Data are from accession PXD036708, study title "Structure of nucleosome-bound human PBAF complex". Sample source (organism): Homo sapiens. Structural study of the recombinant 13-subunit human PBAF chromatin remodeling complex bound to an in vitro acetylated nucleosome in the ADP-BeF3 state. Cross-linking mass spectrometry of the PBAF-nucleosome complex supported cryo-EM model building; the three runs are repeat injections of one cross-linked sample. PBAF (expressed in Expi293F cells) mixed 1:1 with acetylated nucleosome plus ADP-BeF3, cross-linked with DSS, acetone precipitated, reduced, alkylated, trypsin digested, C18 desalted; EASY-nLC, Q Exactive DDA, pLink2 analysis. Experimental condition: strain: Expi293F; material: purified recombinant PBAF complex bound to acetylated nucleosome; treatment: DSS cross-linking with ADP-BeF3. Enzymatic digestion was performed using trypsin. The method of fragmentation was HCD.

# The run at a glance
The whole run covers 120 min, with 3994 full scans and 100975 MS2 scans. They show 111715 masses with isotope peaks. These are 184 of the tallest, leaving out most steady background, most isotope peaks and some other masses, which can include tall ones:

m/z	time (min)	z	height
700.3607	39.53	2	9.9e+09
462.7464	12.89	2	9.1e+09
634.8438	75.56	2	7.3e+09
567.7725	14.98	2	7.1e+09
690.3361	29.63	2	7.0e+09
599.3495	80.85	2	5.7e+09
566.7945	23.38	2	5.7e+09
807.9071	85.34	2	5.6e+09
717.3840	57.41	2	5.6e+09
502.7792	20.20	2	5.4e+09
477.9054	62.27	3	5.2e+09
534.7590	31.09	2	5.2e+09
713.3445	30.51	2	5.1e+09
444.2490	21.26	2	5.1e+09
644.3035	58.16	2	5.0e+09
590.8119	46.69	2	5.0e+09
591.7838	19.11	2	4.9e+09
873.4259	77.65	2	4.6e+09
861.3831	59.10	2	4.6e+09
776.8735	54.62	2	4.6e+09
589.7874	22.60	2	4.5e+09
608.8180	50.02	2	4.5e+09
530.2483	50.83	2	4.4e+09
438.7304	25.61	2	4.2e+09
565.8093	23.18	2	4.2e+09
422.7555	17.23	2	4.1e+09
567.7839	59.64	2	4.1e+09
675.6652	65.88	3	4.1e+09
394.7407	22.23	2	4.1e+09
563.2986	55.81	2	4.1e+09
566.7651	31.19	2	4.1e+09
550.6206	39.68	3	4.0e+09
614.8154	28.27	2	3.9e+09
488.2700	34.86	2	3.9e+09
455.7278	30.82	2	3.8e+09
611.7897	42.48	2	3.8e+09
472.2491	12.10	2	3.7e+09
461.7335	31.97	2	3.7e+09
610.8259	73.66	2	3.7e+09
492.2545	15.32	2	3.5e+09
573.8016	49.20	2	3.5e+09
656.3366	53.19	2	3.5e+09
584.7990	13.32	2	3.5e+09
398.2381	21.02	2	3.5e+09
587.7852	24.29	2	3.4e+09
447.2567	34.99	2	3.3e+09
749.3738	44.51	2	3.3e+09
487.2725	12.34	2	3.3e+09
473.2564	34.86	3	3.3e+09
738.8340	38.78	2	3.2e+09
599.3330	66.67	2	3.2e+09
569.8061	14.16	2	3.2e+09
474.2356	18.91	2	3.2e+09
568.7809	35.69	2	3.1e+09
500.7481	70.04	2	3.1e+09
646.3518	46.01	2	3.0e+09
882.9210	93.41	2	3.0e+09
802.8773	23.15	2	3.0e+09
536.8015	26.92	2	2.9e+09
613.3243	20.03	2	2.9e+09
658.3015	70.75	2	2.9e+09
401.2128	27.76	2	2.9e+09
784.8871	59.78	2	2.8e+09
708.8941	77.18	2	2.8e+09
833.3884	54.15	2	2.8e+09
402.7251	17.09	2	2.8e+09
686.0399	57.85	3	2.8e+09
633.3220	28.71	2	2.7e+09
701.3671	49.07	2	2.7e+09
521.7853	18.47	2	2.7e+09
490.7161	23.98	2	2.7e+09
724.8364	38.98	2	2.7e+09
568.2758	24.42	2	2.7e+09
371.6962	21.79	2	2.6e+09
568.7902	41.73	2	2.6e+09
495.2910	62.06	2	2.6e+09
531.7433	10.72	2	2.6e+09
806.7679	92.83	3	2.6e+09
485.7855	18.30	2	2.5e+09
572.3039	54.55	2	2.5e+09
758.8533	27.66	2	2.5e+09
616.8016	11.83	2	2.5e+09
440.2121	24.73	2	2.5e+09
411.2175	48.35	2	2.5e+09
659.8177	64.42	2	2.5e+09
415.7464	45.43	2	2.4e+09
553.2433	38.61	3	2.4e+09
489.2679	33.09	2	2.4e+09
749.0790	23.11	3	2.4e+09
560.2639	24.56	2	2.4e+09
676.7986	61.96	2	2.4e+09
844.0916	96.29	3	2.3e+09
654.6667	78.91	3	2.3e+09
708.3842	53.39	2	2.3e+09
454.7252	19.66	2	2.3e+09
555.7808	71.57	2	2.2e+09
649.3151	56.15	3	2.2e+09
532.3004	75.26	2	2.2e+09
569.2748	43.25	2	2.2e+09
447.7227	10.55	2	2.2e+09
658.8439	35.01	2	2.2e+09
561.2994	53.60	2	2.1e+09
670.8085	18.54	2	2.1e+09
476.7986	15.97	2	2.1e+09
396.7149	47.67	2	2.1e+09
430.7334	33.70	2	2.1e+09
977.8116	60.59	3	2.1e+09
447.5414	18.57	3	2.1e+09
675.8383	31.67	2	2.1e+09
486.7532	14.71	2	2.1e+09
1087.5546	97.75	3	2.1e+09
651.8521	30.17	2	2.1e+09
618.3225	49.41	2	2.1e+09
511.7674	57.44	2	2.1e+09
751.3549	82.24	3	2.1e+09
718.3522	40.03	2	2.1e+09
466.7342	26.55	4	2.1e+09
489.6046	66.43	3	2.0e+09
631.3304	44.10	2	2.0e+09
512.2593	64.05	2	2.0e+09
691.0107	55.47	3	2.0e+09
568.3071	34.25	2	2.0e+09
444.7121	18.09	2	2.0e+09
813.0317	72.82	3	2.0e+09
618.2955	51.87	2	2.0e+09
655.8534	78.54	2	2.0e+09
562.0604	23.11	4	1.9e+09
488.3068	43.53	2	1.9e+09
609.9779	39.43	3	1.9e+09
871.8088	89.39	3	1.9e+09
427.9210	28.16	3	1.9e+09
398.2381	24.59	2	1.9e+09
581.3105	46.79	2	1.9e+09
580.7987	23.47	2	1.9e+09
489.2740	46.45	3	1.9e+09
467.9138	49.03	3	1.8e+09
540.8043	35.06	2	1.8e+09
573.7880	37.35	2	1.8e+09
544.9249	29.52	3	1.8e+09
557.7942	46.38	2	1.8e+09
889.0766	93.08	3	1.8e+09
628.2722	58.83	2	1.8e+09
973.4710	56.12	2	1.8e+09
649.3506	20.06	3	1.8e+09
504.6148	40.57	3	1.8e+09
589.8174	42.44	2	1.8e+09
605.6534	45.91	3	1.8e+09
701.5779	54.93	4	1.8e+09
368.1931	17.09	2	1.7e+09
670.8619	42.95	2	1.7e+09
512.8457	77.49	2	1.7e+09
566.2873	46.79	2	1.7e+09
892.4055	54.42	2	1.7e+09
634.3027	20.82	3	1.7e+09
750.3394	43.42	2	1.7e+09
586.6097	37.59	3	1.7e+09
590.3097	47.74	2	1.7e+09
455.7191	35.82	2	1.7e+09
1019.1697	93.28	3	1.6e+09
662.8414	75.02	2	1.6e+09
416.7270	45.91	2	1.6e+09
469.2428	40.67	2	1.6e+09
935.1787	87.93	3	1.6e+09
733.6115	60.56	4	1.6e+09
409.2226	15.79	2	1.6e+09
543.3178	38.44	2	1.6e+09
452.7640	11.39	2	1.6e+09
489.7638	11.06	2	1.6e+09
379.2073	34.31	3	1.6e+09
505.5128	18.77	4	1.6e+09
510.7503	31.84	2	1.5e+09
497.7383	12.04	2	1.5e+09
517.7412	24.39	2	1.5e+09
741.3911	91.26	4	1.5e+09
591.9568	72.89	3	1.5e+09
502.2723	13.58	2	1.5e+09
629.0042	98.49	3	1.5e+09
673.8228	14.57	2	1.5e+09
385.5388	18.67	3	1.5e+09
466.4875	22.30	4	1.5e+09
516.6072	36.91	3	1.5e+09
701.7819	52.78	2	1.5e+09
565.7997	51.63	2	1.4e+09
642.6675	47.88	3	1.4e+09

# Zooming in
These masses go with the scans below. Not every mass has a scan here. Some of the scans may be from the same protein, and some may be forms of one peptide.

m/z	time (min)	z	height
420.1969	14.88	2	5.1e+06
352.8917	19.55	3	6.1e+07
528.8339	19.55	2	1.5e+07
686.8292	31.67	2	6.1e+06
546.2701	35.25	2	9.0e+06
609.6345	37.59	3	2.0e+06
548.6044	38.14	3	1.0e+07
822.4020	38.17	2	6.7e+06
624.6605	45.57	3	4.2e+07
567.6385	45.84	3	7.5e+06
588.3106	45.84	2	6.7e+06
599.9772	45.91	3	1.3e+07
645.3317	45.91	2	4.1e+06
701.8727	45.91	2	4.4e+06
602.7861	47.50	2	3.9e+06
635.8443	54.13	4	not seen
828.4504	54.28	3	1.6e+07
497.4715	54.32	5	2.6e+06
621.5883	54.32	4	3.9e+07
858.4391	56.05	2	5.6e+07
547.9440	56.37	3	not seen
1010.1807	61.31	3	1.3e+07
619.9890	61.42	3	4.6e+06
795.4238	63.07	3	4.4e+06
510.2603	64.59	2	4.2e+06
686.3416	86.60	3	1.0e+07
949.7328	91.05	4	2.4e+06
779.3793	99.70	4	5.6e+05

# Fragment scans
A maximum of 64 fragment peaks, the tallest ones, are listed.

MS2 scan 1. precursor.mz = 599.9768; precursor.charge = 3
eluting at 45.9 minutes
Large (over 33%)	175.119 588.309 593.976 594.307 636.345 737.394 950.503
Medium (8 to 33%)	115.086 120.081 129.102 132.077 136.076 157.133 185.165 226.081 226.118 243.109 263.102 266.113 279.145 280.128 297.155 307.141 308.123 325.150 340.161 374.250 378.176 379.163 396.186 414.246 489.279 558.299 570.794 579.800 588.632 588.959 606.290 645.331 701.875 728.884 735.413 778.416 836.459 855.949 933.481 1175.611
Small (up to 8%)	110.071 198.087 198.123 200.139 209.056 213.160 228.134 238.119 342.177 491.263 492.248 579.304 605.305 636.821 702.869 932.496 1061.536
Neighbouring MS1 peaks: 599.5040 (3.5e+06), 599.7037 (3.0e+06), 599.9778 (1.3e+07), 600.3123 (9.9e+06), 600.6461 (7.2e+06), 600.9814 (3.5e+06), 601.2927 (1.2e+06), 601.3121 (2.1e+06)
Best candidate: none found

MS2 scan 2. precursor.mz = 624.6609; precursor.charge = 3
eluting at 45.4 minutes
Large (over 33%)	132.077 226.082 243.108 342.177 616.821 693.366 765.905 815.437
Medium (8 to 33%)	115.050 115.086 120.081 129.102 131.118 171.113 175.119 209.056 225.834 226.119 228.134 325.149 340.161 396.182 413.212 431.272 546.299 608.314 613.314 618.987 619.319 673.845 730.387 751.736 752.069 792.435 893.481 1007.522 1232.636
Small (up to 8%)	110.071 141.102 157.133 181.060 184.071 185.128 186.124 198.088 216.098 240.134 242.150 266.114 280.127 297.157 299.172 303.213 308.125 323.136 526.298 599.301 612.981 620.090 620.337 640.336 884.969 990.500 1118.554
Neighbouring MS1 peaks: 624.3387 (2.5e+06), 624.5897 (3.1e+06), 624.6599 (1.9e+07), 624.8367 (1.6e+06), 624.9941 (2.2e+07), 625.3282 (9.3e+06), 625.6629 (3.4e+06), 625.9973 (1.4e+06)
Best candidate: NQVALNPQNTVFDAK[+57.0215]R (confidence 0.60)
From: Heat shock 70 kDa protein 1A (HSPA1A, P0DMV8), if the peptide is right
Peaks accounted for:
- 120.081: imm F
- 157.133: int. AL-CO
- 171.113: int. VA
- 175.119: y1
- 185.128: int. AL
- 198.088: int. NT-H2O
- 216.098: int. NT
- 226.082: b2-NH3
- 226.119: int. PQ
- 228.134: int. QV
- 243.108: b2
- 299.172: int. QVA
- 325.149: b3-NH3
- 340.161: int. NPQ
- 342.177: b3
- 413.212: b4
- 431.272: y3
- 526.298: b5
- 546.299: y4
- 608.314: y10-NH3++
- 616.821: y10++
- 618.987: p-NH3+++
- 619.319: p-NH3+++ iso1
- 640.336: b6
- 673.845: y11++
- 693.366: y5
- 730.387: y12++
- 765.905: y13++
- 792.435: y6
- 815.437: y14++
- 893.481: y7
- 990.500: y8-NH3
- 1007.522: y8
- 1118.554: y9-NH3
- 1232.636: y10

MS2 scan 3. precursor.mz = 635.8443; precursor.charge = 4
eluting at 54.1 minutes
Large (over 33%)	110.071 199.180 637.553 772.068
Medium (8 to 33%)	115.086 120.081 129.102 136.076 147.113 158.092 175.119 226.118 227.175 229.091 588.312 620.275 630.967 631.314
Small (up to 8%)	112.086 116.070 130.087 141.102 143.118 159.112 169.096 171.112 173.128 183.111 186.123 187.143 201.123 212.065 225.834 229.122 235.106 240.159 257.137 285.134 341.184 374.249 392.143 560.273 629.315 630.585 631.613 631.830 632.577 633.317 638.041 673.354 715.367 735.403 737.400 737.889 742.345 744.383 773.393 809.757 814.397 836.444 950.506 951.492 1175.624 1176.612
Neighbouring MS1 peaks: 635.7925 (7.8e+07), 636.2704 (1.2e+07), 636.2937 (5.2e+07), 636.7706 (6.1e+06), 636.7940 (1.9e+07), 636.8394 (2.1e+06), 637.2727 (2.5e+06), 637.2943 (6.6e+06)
Best candidate: no reliable match

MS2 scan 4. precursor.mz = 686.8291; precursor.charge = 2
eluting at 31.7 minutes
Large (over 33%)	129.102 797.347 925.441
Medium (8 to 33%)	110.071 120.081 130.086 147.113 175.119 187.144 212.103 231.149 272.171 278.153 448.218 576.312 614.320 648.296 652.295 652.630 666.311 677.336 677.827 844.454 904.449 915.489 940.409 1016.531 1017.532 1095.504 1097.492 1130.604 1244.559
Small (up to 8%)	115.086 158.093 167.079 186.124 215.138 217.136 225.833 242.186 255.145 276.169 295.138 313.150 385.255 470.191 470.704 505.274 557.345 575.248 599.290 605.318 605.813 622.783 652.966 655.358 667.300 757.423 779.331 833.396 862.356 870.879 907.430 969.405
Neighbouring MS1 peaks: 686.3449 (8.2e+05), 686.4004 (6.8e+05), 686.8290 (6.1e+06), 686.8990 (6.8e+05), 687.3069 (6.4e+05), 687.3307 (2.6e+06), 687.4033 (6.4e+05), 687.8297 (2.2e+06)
Best candidate: KFGDPVVQSDMK and a sodium ion in place of a proton (+21.982 Da), position not fixed by the fragments (confidence 0.40)
From: Heat shock 70 kDa protein 1A (HSPA1A, P0DMV8), if the peptide is right
Peaks accounted for:
- 120.081: imm F
- 129.102: y1-H2O
- 130.086: y1-NH3
- 147.113: y1
- 276.169: b2
- 278.153: y2
- 448.218: b4
- 622.783: y11++
- 648.296: int. PVVQSD[+21.9819]
- 677.827: p-H2O++
- 907.430: y8-H2O
- 925.441: y8
- 1095.504: b10
- 1097.492: y10
- 1244.559: y11

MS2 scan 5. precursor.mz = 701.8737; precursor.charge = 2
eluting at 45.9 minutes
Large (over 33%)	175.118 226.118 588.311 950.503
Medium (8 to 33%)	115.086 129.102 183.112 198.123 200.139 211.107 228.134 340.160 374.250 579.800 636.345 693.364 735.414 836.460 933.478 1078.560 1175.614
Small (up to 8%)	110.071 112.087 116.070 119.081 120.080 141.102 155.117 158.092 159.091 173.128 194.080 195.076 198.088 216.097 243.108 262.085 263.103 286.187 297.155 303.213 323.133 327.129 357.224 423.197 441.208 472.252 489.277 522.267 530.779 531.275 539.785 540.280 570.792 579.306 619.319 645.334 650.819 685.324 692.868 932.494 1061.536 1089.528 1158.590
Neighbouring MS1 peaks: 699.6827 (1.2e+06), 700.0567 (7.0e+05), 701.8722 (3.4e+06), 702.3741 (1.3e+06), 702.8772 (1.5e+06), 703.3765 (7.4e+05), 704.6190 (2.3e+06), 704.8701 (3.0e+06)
Best candidate: LNPQNTVFDAKR (confidence 0.99)
From: Heat shock 70 kDa protein 1A (HSPA1A, P0DMV8)
Peaks accounted for:
- 112.087: imm R-NH3
- 120.080: imm F
- 158.092: y1-NH3
- 175.118: y1
- 198.088: int. NT-H2O
- 198.123: int. PQ-CO
- 200.139: a2
- 211.107: b2-NH3
- 216.097: int. NT
- 226.118: int. PQ
- 228.134: b2
- 243.108: int. QN
- 263.103: int. FD
- 286.187: y2-NH3
- 303.213: y2
- 340.160: int. NPQ
- 357.224: y3-NH3
- 374.250: y3
- 441.208: int. PQNT
- 472.252: y4-NH3
- 489.277: y4
- 530.779: y9-H2O++
- 531.275: y9-NH3++
- 539.785: y9++
- 540.280: int. PQNTV
- 579.306: y10-H2O++
- 579.800: y10-NH3++
- 588.311: y10++
- 619.319: y5-NH3
- 636.345: y5
- 645.334: y11++
- 692.868: p-H2O++
- 693.364: p-NH3++
- 735.414: y6
- 836.460: y7
- 932.494: y8-H2O
- 933.478: y8-NH3
- 950.503: y8
- 1061.536: y9-NH3
- 1078.560: y9
- 1158.590: y10-NH3
- 1175.614: y10

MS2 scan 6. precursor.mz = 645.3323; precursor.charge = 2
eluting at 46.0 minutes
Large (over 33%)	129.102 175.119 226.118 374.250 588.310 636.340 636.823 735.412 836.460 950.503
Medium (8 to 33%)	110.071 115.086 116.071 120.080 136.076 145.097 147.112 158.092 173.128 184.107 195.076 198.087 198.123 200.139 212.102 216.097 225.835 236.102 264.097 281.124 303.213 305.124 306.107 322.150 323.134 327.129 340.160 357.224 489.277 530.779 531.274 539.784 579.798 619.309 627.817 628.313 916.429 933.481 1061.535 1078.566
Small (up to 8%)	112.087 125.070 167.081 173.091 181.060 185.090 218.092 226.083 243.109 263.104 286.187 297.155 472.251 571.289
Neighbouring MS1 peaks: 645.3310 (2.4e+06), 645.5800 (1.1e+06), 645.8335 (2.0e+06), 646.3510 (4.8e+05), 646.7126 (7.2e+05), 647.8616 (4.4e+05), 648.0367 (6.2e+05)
Against scan 5, the neutral mass is about 113.08 Da lighter. The two peak together, so the shorter may have broken off the longer in the ion source. Recurring here: scan 5's y4, y5, y6, y7, y8, y9, y9++ and y10++.
Best candidate: NPQNTVFDAKR (confidence 0.99)
From: Heat shock 70 kDa protein 1A (HSPA1A, P0DMV8) (or a close relative)
Peaks accounted for:
- 112.087: imm R-NH3
- 120.080: imm F
- 158.092: y1-NH3
- 175.119: y1
- 184.107: a2
- 195.076: b2-NH3
- 198.087: int. NT-H2O
- 198.123: int. PQ-CO
- 200.139: int. AK
- 212.102: b2
- 216.097: int. NT
- 226.118: int. PQ
- 243.109: int. QN
- 263.104: int. FD
- 286.187: y2-NH3
- 303.213: y2
- 322.150: b3-H2O
- 323.134: b3-NH3
- 340.160: b3
- 357.224: y3-NH3
- 374.250: y3
- 472.251: y4-NH3
- 489.277: y4
- 530.779: y9-H2O++
- 531.274: y9-NH3++
- 539.784: y9++
- 579.798: y10-NH3++
- 588.310: y10++
- 636.340: y5
- 636.823: p-NH3++
- 735.412: y6
- 836.460: y7
- 933.481: y8-NH3
- 950.503: y8
- 1061.535: y9-NH3
- 1078.566: y9

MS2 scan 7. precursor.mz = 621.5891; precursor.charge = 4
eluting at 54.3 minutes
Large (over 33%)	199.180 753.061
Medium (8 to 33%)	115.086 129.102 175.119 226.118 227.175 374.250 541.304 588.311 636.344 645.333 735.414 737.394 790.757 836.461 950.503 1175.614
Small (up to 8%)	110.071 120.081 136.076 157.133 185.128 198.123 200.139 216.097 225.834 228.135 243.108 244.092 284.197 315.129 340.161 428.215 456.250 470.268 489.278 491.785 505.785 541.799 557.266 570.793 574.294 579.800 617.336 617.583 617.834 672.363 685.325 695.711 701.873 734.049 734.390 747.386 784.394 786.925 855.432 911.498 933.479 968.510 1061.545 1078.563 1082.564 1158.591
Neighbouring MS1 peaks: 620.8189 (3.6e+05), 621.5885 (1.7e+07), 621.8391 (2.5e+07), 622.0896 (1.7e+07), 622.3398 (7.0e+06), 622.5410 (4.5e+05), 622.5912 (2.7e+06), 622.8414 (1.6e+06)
Compared with scan 5, the neutral mass is about 1080.59 Da heavier. The peaks in common include that scan's y5, y6, y7, y8, y9, y10, y10++ and y11++.
Best candidate: LIGDAAKNQVALNPQNTVFDAKR (confidence 0.99)
From: Heat shock 70 kDa protein 1A (HSPA1A, P0DMV8)
Peaks accounted for:
- 120.081: imm F
- 157.133: int. AL-CO
- 175.119: y1
- 185.128: int. AL
- 198.123: int. PQ-CO
- 199.180: a2
- 200.139: int. AK
- 216.097: int. NT
- 226.118: int. PQ
- 227.175: b2
- 228.135: int. QV
- 243.108: int. NQ
- 244.092: int. GDA
- 284.197: b3
- 315.129: int. GDAA
- 340.161: int. NPQ
- 374.250: y3
- 456.250: b9++
- 470.268: int. KNQV
- 489.278: y4
- 505.785: b10++
- 579.800: y10-NH3++
- 588.311: y10++
- 617.336: p-NH3++++
- 617.583: p-NH3++++ iso1
- 617.834: p-NH3++++ iso2
- 636.344: y5
- 645.333: y11++
- 695.711: y19+++
- 701.873: y12++
- 734.049: y20+++
- 734.390: y20+++ iso1
- 735.414: y6
- 737.394: y13++
- 753.061: y21+++
- 786.925: y14++
- 790.757: y22+++
- 836.461: y7
- 911.498: b9
- 933.479: y8-NH3
- 950.503: y8
- 1061.545: y9-NH3
- 1078.563: y9
- 1158.591: y10-NH3
- 1175.614: y10

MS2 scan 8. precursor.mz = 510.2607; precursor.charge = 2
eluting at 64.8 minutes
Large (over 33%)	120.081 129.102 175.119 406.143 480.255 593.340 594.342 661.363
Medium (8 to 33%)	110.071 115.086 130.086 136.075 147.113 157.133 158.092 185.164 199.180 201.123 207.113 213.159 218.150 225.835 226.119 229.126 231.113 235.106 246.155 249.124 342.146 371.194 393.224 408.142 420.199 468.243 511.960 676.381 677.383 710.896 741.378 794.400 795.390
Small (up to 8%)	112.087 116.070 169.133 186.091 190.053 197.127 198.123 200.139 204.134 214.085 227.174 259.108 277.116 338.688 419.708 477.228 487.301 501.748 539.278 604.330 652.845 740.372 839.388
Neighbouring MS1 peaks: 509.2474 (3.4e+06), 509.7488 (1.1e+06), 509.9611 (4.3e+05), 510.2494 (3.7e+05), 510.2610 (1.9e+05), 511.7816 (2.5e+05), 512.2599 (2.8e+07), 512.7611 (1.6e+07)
Best candidate: PQNTVFDAK (confidence 0.35)
From: Heat shock 70 kDa protein 1A (HSPA1A, P0DMV8) (or a close relative), if the peptide is right
Peaks accounted for:
- 120.081: imm F
- 129.102: y1-H2O
- 130.086: y1-NH3
- 147.113: y1
- 198.123: a2
- 200.139: y2-H2O
- 201.123: y2-NH3
- 218.150: y2
- 226.119: b2
- 501.748: p-NH3++
- 794.400: y7

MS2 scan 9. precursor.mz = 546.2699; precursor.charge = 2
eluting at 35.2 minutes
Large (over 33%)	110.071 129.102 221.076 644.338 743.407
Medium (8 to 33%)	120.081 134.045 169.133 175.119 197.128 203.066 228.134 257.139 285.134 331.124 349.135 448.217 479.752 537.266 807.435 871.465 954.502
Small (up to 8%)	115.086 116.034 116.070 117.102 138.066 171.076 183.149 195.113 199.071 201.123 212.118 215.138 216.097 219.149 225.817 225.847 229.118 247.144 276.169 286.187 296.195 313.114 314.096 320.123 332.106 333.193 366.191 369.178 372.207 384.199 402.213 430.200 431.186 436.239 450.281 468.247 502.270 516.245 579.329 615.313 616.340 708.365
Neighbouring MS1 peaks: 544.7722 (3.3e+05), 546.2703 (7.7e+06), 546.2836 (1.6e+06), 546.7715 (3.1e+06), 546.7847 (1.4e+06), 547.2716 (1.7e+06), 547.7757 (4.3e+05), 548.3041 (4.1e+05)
Best candidate: KFGDPVVQSD (confidence 0.99)
From: Heat shock 70 kDa protein 1A (HSPA1A, P0DMV8)
Peaks accounted for:
- 116.034: y1-H2O
- 120.081: imm F
- 134.045: y1
- 169.133: int. PV-CO
- 197.128: int. PV
- 203.066: y2-H2O
- 216.097: int. QS
- 221.076: y2
- 228.134: int. VQ
- 276.169: b2
- 296.195: int. PVV
- 320.123: int. FGD
- 331.124: y3-H2O
- 332.106: y3-NH3
- 333.193: b3
- 349.135: y3
- 369.178: int. GDPV
- 372.207: b7++
- 436.239: b8++
- 448.217: b4
- 479.752: b9++
- 537.266: p-H2O++
- 616.340: a6
- 644.338: b6
- 743.407: b7
- 871.465: b8

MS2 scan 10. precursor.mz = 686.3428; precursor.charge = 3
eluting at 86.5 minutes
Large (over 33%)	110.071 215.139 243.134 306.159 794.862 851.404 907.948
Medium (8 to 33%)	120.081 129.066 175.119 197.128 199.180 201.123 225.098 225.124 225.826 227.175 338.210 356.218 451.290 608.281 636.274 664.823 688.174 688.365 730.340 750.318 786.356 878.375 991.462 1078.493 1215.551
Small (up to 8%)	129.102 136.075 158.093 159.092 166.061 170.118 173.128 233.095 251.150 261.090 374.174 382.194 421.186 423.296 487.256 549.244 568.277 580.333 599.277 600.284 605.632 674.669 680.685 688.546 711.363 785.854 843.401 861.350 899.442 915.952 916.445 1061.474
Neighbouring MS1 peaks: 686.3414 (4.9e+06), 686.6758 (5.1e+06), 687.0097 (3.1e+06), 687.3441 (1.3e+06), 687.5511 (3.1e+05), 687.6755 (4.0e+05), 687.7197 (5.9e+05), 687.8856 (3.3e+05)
Best candidate: EILLEMIHSIQNSQDMR (confidence 0.99)
From: BAG family molecular chaperone regulator 2 (BAG2, O95816)
Peaks accounted for:
- 110.071: imm H
- 158.093: y1-NH3
- 173.128: int. SI-CO
- 175.119: y1
- 199.180: int. IL-CO
- 201.123: int. SI
- 215.139: a2
- 225.098: int. HS
- 225.124: b2-H2O
- 227.175: int. IL
- 233.095: int. EM-CO
- 243.134: b2
- 251.150: int. IH
- 261.090: int. EM
- 306.159: y2
- 338.210: b3-H2O
- 356.218: b3
- 374.174: int. LEM
- 421.186: y3
- 451.290: b4-H2O
- 487.256: int. LLEM
- 549.244: y4
- 580.333: b5-H2O
- 599.277: y10-H2O++
- 605.632: y15+++
- 608.281: y10++
- 636.274: y5
- 664.823: y11++
- 730.340: y12++
- 750.318: y6
- 785.854: y13-H2O++
- 786.356: y13-NH3++
- 794.862: y13++
- 851.404: y14++
- 861.350: y7-NH3
- 878.375: y7
- 907.948: y15++
- 991.462: y8
- 1061.474: y9-NH3
- 1078.493: y9
- 1215.551: y10

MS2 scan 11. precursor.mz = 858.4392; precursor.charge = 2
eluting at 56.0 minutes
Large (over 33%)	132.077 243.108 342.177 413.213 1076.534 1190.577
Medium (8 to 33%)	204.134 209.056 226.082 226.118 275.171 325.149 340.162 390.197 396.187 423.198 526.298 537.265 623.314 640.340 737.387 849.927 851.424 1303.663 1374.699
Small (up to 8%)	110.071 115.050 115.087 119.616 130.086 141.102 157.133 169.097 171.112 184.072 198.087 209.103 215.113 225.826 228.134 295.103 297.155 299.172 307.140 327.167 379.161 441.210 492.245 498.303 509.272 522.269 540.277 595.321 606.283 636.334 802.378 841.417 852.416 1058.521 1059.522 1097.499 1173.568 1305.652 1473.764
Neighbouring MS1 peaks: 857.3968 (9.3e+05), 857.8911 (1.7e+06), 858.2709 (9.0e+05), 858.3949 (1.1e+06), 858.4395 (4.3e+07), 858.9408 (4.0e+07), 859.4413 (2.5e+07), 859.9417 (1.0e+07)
Best candidate: unknown

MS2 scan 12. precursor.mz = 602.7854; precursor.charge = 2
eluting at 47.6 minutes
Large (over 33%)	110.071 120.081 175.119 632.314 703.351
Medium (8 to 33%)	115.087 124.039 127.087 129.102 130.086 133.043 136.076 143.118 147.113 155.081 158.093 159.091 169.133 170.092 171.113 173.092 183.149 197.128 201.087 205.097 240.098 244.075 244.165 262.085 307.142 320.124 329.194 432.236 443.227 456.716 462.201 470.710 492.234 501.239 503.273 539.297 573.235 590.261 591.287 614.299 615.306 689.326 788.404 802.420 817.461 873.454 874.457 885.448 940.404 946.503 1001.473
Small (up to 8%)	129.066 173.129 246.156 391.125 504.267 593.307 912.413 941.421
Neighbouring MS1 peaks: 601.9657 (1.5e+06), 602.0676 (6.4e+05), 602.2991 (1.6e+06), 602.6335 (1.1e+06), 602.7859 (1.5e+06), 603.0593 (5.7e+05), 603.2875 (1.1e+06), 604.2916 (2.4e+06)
Best candidate: FGDPVVQSD[-18.0106]MK (confidence 0.50) / FGDPVVQS[-18.0106]DMK (confidence 0.40)
These differ only in where the modification sits.
From: Heat shock 70 kDa protein 1A (HSPA1A, P0DMV8)
Peaks accounted for under the best match:
- 120.081: imm F
- 129.102: y1-H2O
- 130.086: y1-NH3
- 147.113: y1
- 205.097: b2
- 320.124: b3
- 443.227: y8++
- 462.201: y4
- 492.234: y9-NH3++
- 573.235: y5-NH3
- 590.261: y5
- 615.306: b6
- 689.326: y6
- 788.404: y7
- 885.448: y8

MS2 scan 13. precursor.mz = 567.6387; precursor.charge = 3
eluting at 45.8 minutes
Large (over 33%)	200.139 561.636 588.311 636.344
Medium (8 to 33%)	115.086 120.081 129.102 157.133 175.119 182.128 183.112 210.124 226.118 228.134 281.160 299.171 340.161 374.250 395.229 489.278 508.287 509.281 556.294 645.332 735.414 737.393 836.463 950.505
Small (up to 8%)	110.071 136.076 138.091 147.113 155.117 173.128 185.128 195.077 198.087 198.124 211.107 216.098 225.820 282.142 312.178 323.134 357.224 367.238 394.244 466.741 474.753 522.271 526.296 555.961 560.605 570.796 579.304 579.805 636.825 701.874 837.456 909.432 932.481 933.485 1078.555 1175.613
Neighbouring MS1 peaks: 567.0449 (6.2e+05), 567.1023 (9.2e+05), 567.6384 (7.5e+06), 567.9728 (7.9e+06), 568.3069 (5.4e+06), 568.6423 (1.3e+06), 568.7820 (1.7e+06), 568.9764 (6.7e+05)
Against scan 5, this peptide measures about 298.16 Da heavier. Recurring here: scan 5's y5, y6, y7, y8, y9, y10, y10++ and y11++. Shifted by that mass: that scan's b2 to 526.296 (b5 here).
Best candidate: QVALNPQNTVFDAKR (confidence 0.99)
From: Heat shock 70 kDa protein 1A (HSPA1A, P0DMV8)
Peaks accounted for:
- 120.081: imm F
- 157.133: int. AL-CO
- 175.119: y1
- 185.128: int. AL
- 198.087: int. NT-H2O
- 198.124: int. PQ-CO
- 200.139: a2
- 210.124: b2-H2O
- 211.107: b2-NH3
- 216.098: int. NT
- 226.118: int. PQ
- 228.134: b2
- 281.160: b3-H2O
- 282.142: b3-NH3
- 299.171: b3
- 340.161: int. NPQ
- 357.224: y3-NH3
- 374.250: y3
- 394.244: b4-H2O
- 395.229: b4-NH3
- 489.278: y4
- 508.287: b5-H2O
- 526.296: b5
- 561.636: p-H2O+++
- 579.304: y10-H2O++
- 579.805: y10-H2O++ iso1
- 588.311: y10++
- 636.344: y5
- 636.825: y11-NH3++
- 645.332: y11++
- 701.874: y12++
- 735.414: y6
- 737.393: y13++
- 836.463: y7
- 933.485: y8-NH3
- 950.505: y8
- 1078.555: y9
- 1175.613: y10

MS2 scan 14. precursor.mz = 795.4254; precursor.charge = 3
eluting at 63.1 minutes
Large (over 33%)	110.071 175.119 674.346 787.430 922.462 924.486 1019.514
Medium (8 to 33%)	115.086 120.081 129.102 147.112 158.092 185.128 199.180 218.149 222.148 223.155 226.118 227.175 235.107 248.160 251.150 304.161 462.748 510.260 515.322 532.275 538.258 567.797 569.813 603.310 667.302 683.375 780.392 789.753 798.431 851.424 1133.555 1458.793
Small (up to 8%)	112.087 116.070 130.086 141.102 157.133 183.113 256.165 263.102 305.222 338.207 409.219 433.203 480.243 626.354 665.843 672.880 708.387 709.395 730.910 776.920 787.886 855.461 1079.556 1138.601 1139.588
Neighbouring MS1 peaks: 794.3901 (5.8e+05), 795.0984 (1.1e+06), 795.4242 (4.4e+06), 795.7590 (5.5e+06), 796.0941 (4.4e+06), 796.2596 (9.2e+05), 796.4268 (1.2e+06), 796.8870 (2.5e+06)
Best candidate: not identified

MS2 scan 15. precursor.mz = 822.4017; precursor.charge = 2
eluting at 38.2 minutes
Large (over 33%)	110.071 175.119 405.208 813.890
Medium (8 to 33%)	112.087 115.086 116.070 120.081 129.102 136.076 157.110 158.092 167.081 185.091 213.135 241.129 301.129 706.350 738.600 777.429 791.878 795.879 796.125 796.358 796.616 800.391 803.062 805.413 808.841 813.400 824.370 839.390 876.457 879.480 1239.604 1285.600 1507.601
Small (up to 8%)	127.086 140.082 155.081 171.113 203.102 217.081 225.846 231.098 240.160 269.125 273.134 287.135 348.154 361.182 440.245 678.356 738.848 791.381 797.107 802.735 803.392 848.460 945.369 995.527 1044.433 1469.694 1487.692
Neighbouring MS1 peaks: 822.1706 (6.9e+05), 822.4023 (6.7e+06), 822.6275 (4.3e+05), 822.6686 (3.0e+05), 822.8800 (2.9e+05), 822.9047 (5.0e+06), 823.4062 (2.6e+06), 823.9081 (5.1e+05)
Best candidate: RTTPSYVAFTDTER (confidence 0.99)
From: Heat shock 70 kDa protein 1A (HSPA1A, P0DMV8) (or a close relative)
Peaks accounted for:
- 112.087: imm R-NH3
- 120.081: imm F
- 136.076: imm Y
- 158.092: y1-NH3
- 167.081: int. PS-H2O
- 171.113: int. VA
- 175.119: y1
- 185.091: int. PS
- 203.102: int. TT
- 217.081: int. TD
- 231.098: int. TE
- 241.129: b2-NH3
- 287.135: y2-NH3
- 348.154: int. PSY
- 405.208: y3
- 678.356: a6
- 706.350: b6
- 777.429: a7
- 805.413: b7
- 813.400: p-H2O++
- 813.890: p-NH3++
- 839.390: y7
- 848.460: a8
- 876.457: b8
- 1239.604: b11
- 1285.600: y11
- 1469.694: b13
- 1487.692: y13

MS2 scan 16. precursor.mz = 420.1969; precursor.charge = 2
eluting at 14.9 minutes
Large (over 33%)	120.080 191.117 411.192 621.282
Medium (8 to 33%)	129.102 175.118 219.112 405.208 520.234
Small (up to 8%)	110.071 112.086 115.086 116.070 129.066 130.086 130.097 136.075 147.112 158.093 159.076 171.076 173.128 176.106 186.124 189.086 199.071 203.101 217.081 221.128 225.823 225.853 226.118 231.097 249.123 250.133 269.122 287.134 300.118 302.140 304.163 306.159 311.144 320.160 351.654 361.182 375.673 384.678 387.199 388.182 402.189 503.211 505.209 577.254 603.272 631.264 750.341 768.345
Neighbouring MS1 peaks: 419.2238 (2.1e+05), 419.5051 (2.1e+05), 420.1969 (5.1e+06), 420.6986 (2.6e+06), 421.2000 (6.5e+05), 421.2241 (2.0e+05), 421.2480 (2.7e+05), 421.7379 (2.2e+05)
Best candidate: AFTDTER (confidence 0.99)
From: Heat shock 70 kDa protein 1A (HSPA1A, P0DMV8) (or a close relative)
Peaks accounted for:
- 112.086: imm R-NH3
- 120.080: imm F
- 158.093: y1-NH3
- 175.118: y1
- 189.086: int. TD-CO
- 191.117: a2
- 199.071: int. TD-H2O
- 203.101: int. TE-CO
- 217.081: int. TD
- 219.112: b2
- 221.128: int. FT-CO
- 231.097: int. TE
- 249.123: int. FT
- 287.134: y2-NH3
- 302.140: y5-H2O++
- 304.163: y2
- 311.144: y5++
- 320.160: b3
- 375.673: y6-H2O++
- 384.678: y6++
- 387.199: y3-H2O
- 388.182: y3-NH3
- 405.208: y3
- 411.192: p-H2O++
- 503.211: y4-NH3
- 520.234: y4
- 603.272: y5-H2O
- 621.282: y5
- 750.341: y6-H2O
- 768.345: y6

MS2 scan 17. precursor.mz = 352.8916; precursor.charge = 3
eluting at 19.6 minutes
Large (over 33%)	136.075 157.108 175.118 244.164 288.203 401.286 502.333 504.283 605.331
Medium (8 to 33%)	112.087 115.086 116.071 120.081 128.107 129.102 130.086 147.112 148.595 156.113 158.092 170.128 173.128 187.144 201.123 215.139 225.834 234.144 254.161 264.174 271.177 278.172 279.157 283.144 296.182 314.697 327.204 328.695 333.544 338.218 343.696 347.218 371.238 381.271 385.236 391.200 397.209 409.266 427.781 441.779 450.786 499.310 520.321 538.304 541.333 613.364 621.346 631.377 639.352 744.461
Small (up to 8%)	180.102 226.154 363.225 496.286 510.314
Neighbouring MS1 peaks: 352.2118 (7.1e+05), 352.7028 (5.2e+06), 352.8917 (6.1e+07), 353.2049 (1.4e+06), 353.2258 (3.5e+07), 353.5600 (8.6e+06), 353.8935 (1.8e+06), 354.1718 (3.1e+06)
Best candidate: RRLETLLR (confidence 0.99)
From: BAG family molecular chaperone regulator 2 (BAG2, O95816)
Peaks accounted for:
- 112.087: imm R-NH3
- 148.595: b2-NH3++
- 157.108: b2++
- 158.092: y1-NH3
- 175.118: y1
- 187.144: int. TL-CO
- 215.139: int. TL
- 271.177: y2-NH3
- 278.172: b4++
- 288.203: y2
- 296.182: b2-NH3
- 328.695: b5++
- 347.218: p-NH3+++
- 385.236: b6++
- 401.286: y3
- 409.266: b3-NH3
- 441.779: b7++
- 450.786: y7++
- 502.333: y4
- 538.304: b4-NH3
- 613.364: y5-H2O
- 631.377: y5
- 639.352: b5-NH3
- 744.461: y6

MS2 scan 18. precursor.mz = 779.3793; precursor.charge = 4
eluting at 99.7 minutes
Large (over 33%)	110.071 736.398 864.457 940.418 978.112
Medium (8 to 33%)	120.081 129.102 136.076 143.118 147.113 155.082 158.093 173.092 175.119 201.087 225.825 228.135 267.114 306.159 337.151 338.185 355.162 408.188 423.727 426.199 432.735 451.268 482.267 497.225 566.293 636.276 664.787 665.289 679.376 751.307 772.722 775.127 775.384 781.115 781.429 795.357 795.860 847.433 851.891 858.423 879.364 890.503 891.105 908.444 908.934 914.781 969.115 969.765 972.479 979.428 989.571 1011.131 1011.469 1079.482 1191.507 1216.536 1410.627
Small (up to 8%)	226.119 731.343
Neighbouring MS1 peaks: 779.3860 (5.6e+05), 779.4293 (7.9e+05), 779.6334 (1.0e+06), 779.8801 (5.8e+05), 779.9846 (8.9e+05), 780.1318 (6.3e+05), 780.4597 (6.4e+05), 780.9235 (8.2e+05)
Compared with scan 10, the neutral mass is about 1057.48 Da heavier. Shared peaks include scan 10's y1, y2 and y5.
Best candidate: EAATAVEQEKEILLEMIHSIQN[+0.9840]SQDMR (confidence 0.98)
From: BAG family molecular chaperone regulator 2 (BAG2, O95816)
Peaks accounted for:
- 110.071: imm H
- 158.093: y1-NH3
- 173.092: a2
- 175.119: y1
- 201.087: b2
- 306.159: y2
- 355.162: b4-H2O
- 426.199: b5-H2O
- 451.268: int. IHSI
- 636.276: y5
- 751.307: y6
- 775.127: p-NH3++++
- 775.384: p-NH3++++ iso1
- 795.357: y13++
- 795.860: y13++ iso1
- 851.891: y14++
- 879.364: y7
- 891.105: y22+++
- 908.444: y15++
- 914.781: y23+++
- 1079.482: y9
- 1216.536: y10

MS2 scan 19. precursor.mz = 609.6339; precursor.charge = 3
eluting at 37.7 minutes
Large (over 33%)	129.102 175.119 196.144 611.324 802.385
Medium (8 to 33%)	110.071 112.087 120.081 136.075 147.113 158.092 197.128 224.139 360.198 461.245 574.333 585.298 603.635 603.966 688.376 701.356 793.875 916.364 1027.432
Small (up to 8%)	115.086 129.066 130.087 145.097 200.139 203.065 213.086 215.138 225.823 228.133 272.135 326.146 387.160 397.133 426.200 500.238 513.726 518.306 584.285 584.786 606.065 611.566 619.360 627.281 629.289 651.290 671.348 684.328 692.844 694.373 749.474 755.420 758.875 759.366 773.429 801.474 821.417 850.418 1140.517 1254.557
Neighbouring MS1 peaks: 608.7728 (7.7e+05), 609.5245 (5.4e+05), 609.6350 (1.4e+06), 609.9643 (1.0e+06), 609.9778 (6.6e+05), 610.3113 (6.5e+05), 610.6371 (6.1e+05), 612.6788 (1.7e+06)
Best candidate: none found

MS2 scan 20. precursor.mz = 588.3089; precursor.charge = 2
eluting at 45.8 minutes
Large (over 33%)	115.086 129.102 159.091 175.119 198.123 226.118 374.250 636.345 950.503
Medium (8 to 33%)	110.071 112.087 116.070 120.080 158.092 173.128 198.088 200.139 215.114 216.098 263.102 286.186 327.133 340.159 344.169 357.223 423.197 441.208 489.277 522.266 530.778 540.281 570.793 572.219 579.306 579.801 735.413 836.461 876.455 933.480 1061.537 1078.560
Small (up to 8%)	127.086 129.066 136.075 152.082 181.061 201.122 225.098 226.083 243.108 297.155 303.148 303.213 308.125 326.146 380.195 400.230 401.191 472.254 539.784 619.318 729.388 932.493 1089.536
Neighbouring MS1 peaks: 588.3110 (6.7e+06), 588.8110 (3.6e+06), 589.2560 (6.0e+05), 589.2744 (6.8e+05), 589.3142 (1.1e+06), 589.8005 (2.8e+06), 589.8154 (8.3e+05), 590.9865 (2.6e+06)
Compared with scan 6, this peptide measures about 114.05 Da lighter. Recurring here: that scan's y3, y4, y5, y6, y7, y8, y9 and y9++. Moved by the same mass: scan 6's b3 to 226.118 (b2 here).
Best candidate: PQNTVFDAKR (confidence 0.99)
From: Heat shock 70 kDa protein 1A (HSPA1A, P0DMV8) (or a close relative)
Peaks accounted for:
- 112.087: imm R-NH3
- 120.080: imm F
- 158.092: y1-NH3
- 173.128: int. TV-CO
- 175.119: y1
- 198.088: int. NT-H2O
- 198.123: a2
- 200.139: int. AK
- 201.122: int. TV
- 215.114: int. QN-CO
- 216.098: int. NT
- 226.118: b2
- 243.108: int. QN
- 263.102: int. FD
- 286.186: y2-NH3
- 303.213: y2
- 340.159: b3
- 357.223: y3-NH3
- 374.250: y3
- 423.197: b4-H2O
- 441.208: b4
- 472.254: y4-NH3
- 489.277: y4
- 522.266: b5-H2O
- 530.778: y9-H2O++
- 539.784: y9++
- 540.281: b5
- 579.306: p-H2O++
- 579.801: p-NH3++
- 619.318: y5-NH3
- 636.345: y5
- 735.413: y6
- 836.461: y7
- 932.493: y8-H2O
- 933.480: y8-NH3
- 950.503: y8
- 1061.537: y9-NH3
- 1078.560: y9

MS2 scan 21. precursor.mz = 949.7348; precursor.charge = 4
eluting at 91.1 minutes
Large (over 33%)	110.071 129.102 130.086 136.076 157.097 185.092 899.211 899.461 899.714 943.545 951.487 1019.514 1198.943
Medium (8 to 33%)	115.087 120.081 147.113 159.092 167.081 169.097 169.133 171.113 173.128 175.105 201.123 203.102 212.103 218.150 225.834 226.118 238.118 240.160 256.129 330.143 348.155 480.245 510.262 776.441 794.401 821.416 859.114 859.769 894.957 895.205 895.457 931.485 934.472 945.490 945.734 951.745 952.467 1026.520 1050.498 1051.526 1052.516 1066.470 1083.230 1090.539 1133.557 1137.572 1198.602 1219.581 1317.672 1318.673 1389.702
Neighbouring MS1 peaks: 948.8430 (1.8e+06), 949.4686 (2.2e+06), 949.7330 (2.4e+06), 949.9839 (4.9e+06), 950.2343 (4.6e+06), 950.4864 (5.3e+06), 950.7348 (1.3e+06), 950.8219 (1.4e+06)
Best candidate: TTPSYVAFTDTERLIGDAAKNQVALNPQNTVFDAK (confidence 0.90)
From: Heat shock 70 kDa protein 1A (HSPA1A, P0DMV8)
Peaks accounted for:
- 120.081: imm F
- 129.102: y1-H2O
- 130.086: y1-NH3
- 136.076: imm Y
- 147.113: y1
- 175.105: a2
- 185.092: b2-H2O
- 201.123: y2-NH3
- 203.102: b2
- 218.150: y2
- 330.143: int. PSY-H2O
- 348.155: int. PSY
- 480.245: y4
- 510.262: y9++
- 794.401: y7
- 821.416: y15-NH3++
- 899.211: y33++++
- 899.461: y33++++ iso1
- 899.714: y33++++ iso2
- 1019.514: y9
- 1133.557: y10
- 1198.602: y33+++
- 1198.943: y33+++ iso1
- 1317.672: y12
- 1318.673: y12 iso1

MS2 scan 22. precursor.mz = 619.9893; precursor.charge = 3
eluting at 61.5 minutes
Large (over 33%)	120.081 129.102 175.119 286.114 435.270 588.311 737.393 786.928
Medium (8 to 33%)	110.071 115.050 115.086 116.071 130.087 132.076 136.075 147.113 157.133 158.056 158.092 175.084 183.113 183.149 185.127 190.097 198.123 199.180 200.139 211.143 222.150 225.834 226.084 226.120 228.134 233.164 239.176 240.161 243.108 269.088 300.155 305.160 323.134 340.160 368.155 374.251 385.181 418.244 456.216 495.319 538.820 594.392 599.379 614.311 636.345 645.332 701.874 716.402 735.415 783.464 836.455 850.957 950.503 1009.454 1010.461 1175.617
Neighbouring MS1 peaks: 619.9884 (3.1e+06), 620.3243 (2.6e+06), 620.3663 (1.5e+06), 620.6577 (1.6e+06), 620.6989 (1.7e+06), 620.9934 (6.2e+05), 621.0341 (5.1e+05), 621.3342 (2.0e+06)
Relative to scan 13, the neutral mass is about 157.05 Da heavier. Shared peaks include that scan's y6, y7, y8, y10, y10++, y11++, y12++ and y13++. Moved by the same mass: that scan's b2 to 385.181 (b3 here), b3 to 456.216 (b4 here).
Best candidate: [+43.0058]-NQVALNPQNTVFDAKR (confidence 0.80)
From: Heat shock 70 kDa protein 1A (HSPA1A, P0DMV8), if the peptide is right
Peaks accounted for:
- 120.081: imm F
- 157.133: int. AL-CO
- 158.056: b1
- 158.092: y1-NH3
- 175.119: y1
- 185.127: int. AL
- 198.123: int. PQ-CO
- 200.139: int. AK
- 226.120: int. PQ
- 228.134: int. QV
- 243.108: int. QN
- 269.088: b2-NH3
- 286.114: b2
- 340.160: int. NPQ
- 368.155: b3-NH3
- 374.251: y3
- 385.181: b3
- 456.216: b4
- 588.311: y10++
- 614.311: p-NH3+++
- 636.345: y5
- 645.332: y11++
- 701.874: y12++
- 735.415: y6
- 737.393: y13++
- 786.928: y14++
- 836.455: y7
- 850.957: y15++
- 950.503: y8
- 1175.617: y10

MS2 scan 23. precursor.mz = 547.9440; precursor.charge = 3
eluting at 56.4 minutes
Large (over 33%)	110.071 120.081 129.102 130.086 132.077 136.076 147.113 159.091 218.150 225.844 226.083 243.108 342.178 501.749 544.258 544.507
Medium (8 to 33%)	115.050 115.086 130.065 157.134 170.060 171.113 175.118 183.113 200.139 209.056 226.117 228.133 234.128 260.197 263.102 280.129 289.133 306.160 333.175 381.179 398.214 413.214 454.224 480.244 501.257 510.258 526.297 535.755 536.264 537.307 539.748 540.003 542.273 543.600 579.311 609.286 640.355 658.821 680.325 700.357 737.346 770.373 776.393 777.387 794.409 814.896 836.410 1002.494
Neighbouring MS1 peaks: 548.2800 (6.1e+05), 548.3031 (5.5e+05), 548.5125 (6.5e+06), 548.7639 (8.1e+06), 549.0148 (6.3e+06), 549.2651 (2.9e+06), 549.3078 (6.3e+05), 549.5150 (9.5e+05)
Best candidate: unidentified

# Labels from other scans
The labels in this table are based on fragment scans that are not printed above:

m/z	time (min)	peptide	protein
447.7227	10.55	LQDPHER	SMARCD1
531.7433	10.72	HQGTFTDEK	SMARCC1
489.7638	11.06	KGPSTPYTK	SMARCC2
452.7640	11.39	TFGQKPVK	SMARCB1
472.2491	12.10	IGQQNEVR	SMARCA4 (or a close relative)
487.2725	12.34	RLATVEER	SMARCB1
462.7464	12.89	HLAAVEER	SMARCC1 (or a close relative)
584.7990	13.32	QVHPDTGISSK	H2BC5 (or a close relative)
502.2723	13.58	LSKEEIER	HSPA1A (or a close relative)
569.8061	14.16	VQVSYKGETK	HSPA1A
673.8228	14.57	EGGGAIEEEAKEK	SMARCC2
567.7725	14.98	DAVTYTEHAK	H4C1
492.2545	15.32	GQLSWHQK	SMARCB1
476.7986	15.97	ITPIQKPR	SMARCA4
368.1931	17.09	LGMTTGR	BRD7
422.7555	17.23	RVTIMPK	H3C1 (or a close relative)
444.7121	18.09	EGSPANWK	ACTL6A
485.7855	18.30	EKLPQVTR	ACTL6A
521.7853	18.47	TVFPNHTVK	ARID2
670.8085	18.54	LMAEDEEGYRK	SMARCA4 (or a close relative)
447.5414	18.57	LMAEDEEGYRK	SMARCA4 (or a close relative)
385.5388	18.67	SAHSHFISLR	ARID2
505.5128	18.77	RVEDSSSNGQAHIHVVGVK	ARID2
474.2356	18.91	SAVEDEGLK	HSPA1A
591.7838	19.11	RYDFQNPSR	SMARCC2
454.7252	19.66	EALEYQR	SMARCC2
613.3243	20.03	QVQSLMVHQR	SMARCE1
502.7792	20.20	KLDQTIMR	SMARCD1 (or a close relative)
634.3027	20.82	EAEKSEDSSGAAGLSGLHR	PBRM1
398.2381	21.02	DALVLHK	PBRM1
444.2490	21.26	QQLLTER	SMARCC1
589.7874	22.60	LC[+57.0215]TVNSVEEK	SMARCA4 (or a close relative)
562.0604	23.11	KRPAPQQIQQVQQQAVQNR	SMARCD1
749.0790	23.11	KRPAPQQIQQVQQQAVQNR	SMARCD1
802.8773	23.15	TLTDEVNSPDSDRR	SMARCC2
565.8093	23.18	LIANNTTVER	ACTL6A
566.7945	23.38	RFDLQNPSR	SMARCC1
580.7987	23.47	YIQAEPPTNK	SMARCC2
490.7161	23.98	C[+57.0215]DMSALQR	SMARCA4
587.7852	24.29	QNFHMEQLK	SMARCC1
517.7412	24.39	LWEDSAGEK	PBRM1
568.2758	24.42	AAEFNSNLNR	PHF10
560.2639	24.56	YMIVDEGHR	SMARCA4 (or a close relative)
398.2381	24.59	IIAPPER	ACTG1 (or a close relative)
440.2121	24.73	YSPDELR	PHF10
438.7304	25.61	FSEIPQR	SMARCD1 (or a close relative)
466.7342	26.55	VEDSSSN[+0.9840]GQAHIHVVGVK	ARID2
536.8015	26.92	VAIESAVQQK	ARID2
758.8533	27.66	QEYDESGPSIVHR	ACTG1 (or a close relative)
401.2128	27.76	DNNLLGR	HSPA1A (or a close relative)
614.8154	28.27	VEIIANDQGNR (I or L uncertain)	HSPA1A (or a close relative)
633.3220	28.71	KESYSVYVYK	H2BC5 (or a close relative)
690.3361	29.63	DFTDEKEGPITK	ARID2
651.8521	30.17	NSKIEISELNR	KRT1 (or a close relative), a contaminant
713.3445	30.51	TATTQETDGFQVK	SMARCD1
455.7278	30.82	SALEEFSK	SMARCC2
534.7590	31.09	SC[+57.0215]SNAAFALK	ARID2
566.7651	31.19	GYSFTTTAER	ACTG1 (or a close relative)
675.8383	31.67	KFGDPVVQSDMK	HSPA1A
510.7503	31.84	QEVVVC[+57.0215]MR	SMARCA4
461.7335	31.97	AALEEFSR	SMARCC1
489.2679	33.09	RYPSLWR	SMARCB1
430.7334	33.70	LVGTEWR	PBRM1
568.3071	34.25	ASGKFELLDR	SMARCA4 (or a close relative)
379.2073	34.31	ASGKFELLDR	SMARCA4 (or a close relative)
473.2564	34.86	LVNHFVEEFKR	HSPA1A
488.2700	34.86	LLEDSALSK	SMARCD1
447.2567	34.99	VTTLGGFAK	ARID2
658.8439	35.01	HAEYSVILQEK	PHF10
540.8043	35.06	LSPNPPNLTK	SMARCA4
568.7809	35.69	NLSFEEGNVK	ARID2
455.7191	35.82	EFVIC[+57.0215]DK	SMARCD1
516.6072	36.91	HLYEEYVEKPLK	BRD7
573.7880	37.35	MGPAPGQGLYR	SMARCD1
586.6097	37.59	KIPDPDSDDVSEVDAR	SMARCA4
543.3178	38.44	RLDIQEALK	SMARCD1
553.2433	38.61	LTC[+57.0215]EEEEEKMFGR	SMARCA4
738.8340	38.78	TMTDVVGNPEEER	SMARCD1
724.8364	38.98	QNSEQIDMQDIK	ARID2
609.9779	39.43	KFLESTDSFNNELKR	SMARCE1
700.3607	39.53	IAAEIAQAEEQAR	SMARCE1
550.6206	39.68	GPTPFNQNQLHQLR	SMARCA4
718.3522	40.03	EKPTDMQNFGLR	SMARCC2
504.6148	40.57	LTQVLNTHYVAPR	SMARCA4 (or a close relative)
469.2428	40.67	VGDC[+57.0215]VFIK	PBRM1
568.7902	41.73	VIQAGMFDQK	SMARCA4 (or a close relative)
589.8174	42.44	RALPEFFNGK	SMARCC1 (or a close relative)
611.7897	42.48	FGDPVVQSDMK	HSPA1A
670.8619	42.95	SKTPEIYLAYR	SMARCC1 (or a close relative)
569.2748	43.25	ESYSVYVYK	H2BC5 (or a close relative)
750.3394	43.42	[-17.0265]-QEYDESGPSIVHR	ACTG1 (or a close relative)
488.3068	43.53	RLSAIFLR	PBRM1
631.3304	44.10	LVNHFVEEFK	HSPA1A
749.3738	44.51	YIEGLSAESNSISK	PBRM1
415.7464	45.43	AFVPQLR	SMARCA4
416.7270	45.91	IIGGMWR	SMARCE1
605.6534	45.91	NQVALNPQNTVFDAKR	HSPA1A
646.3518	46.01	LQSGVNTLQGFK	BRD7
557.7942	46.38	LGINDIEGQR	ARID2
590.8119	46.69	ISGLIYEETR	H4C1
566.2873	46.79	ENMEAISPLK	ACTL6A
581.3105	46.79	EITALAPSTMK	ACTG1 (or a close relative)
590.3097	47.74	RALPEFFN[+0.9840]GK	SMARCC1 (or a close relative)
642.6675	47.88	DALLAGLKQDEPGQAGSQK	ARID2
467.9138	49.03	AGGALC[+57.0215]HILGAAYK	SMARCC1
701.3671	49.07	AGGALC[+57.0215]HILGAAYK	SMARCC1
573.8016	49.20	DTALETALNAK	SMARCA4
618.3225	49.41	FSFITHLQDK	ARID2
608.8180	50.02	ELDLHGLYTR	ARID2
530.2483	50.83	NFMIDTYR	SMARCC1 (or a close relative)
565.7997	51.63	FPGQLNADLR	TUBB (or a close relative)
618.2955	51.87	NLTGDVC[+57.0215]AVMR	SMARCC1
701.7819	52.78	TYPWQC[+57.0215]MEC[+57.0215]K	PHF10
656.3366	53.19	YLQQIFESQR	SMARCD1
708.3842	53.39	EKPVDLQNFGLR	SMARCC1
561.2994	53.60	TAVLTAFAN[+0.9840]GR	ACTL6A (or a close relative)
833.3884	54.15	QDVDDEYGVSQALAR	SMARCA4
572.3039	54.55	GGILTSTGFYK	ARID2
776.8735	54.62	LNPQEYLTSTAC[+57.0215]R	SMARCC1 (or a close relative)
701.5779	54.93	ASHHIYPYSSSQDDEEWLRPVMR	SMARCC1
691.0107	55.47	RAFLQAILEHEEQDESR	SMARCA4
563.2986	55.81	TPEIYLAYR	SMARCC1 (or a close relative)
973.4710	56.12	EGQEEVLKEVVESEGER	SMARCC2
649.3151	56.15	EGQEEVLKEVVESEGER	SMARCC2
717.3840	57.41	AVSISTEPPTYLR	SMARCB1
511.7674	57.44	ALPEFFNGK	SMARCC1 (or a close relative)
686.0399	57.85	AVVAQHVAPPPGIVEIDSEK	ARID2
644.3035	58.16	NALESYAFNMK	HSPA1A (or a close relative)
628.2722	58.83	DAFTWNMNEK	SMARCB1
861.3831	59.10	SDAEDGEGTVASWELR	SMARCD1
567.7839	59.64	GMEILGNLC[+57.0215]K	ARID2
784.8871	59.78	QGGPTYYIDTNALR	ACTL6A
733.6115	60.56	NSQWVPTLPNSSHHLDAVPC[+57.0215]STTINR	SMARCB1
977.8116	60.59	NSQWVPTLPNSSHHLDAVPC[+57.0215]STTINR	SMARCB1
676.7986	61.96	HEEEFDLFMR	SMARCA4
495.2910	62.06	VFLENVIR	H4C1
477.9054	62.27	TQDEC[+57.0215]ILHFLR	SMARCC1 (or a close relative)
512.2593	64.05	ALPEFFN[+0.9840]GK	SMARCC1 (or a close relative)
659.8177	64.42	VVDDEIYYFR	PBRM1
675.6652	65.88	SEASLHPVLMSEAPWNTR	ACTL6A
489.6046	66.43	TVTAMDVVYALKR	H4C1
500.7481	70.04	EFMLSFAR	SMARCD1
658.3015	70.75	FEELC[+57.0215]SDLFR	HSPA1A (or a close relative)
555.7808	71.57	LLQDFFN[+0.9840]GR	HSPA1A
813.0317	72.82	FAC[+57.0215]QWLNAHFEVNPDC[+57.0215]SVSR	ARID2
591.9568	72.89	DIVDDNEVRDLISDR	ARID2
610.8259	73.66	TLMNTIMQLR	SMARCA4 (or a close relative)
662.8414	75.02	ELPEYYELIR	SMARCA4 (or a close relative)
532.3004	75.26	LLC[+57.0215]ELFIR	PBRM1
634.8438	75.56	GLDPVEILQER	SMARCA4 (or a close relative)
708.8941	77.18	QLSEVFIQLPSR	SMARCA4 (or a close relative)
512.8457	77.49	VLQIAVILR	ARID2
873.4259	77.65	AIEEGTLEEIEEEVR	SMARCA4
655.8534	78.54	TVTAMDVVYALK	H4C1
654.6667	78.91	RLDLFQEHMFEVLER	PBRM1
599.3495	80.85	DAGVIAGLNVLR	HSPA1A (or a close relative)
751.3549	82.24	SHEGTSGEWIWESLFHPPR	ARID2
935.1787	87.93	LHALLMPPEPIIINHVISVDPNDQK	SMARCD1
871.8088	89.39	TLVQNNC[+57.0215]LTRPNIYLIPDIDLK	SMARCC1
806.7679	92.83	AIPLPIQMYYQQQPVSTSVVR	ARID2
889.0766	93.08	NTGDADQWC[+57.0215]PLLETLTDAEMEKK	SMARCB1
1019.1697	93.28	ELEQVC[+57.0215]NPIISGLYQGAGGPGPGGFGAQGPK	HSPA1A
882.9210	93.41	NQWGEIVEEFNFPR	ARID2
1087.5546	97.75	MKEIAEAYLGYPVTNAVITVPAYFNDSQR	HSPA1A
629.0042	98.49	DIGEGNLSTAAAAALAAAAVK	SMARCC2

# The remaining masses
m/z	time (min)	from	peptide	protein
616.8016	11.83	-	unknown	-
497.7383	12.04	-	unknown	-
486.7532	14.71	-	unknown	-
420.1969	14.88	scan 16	AFTDTER	HSPA1A (or a close relative)
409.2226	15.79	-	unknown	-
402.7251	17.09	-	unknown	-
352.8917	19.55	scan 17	RRLETLLR	BAG2
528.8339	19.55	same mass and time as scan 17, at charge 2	RRLETLLR	BAG2
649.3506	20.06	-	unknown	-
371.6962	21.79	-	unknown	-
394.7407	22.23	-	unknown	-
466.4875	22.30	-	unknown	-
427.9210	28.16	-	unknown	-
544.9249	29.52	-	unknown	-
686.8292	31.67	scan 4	KFGDPVVQSDMK with a sodium ion in place of a proton (+21.982 Da); the site is not settled (only a guess)	HSPA1A, if the peptide is right
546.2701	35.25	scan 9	KFGDPVVQSD	HSPA1A
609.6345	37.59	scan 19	unknown	-
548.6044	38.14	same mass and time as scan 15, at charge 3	RTTPSYVAFTDTER	HSPA1A (or a close relative)
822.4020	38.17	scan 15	RTTPSYVAFTDTER	HSPA1A (or a close relative)
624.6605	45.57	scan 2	NQVALNPQNTVFDAK[+57.0215]R (uncertain)	HSPA1A, if the peptide is right
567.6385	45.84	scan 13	QVALNPQNTVFDAKR	HSPA1A
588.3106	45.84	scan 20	PQNTVFDAKR	HSPA1A (or a close relative)
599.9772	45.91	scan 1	unknown	-
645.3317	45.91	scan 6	NPQNTVFDAKR	HSPA1A (or a close relative)
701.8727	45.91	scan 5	LNPQNTVFDAKR	HSPA1A
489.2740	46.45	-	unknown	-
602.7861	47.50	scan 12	FGDPVVQSD[-18.0106]MK (site uncertain)	HSPA1A
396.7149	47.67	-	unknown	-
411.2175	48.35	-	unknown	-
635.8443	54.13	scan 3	unknown	-
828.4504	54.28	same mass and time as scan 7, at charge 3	LIGDAAKNQVALNPQNTVFDAKR	HSPA1A
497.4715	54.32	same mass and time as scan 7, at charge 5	LIGDAAKNQVALNPQNTVFDAKR	HSPA1A
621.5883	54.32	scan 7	LIGDAAKNQVALNPQNTVFDAKR	HSPA1A
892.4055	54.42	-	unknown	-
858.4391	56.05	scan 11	unknown	-
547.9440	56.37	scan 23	unknown	-
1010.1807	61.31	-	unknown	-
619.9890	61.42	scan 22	[+43.0058]-NQVALNPQNTVFDAKR (uncertain)	HSPA1A, if the peptide is right
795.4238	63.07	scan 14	unknown	-
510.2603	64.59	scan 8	PQNTVFDAK (only a guess)	HSPA1A (or a close relative), if the peptide is right
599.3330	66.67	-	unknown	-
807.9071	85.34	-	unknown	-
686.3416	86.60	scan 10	EILLEMIHSIQNSQDMR	BAG2
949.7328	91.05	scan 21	TTPSYVAFTDTERLIGDAAKNQVALNPQNTVFDAK	HSPA1A
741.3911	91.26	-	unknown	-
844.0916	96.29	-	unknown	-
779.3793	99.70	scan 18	EAATAVEQEKEILLEMIHSIQN[+0.9840]SQDMR	BAG2

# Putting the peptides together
- Scans 5, 6, 7, 9, 12, 13, 15, 16, 20 and 21: 10 peptides of Heat shock 70 kDa protein 1A (HSPA1A, P0DMV8). These scans cover residues 36-72 and 77-88 of its 641 residues. 4 of the peptides could also come from a close relative. Scans 2, 4, 8 and 22 may belong here too.
- Scans 10, 17 and 18: 3 peptides of BAG family molecular chaperone regulator 2 (BAG2, O95816). These scans cover residues 44-70 and 172-179 of its 211 residues.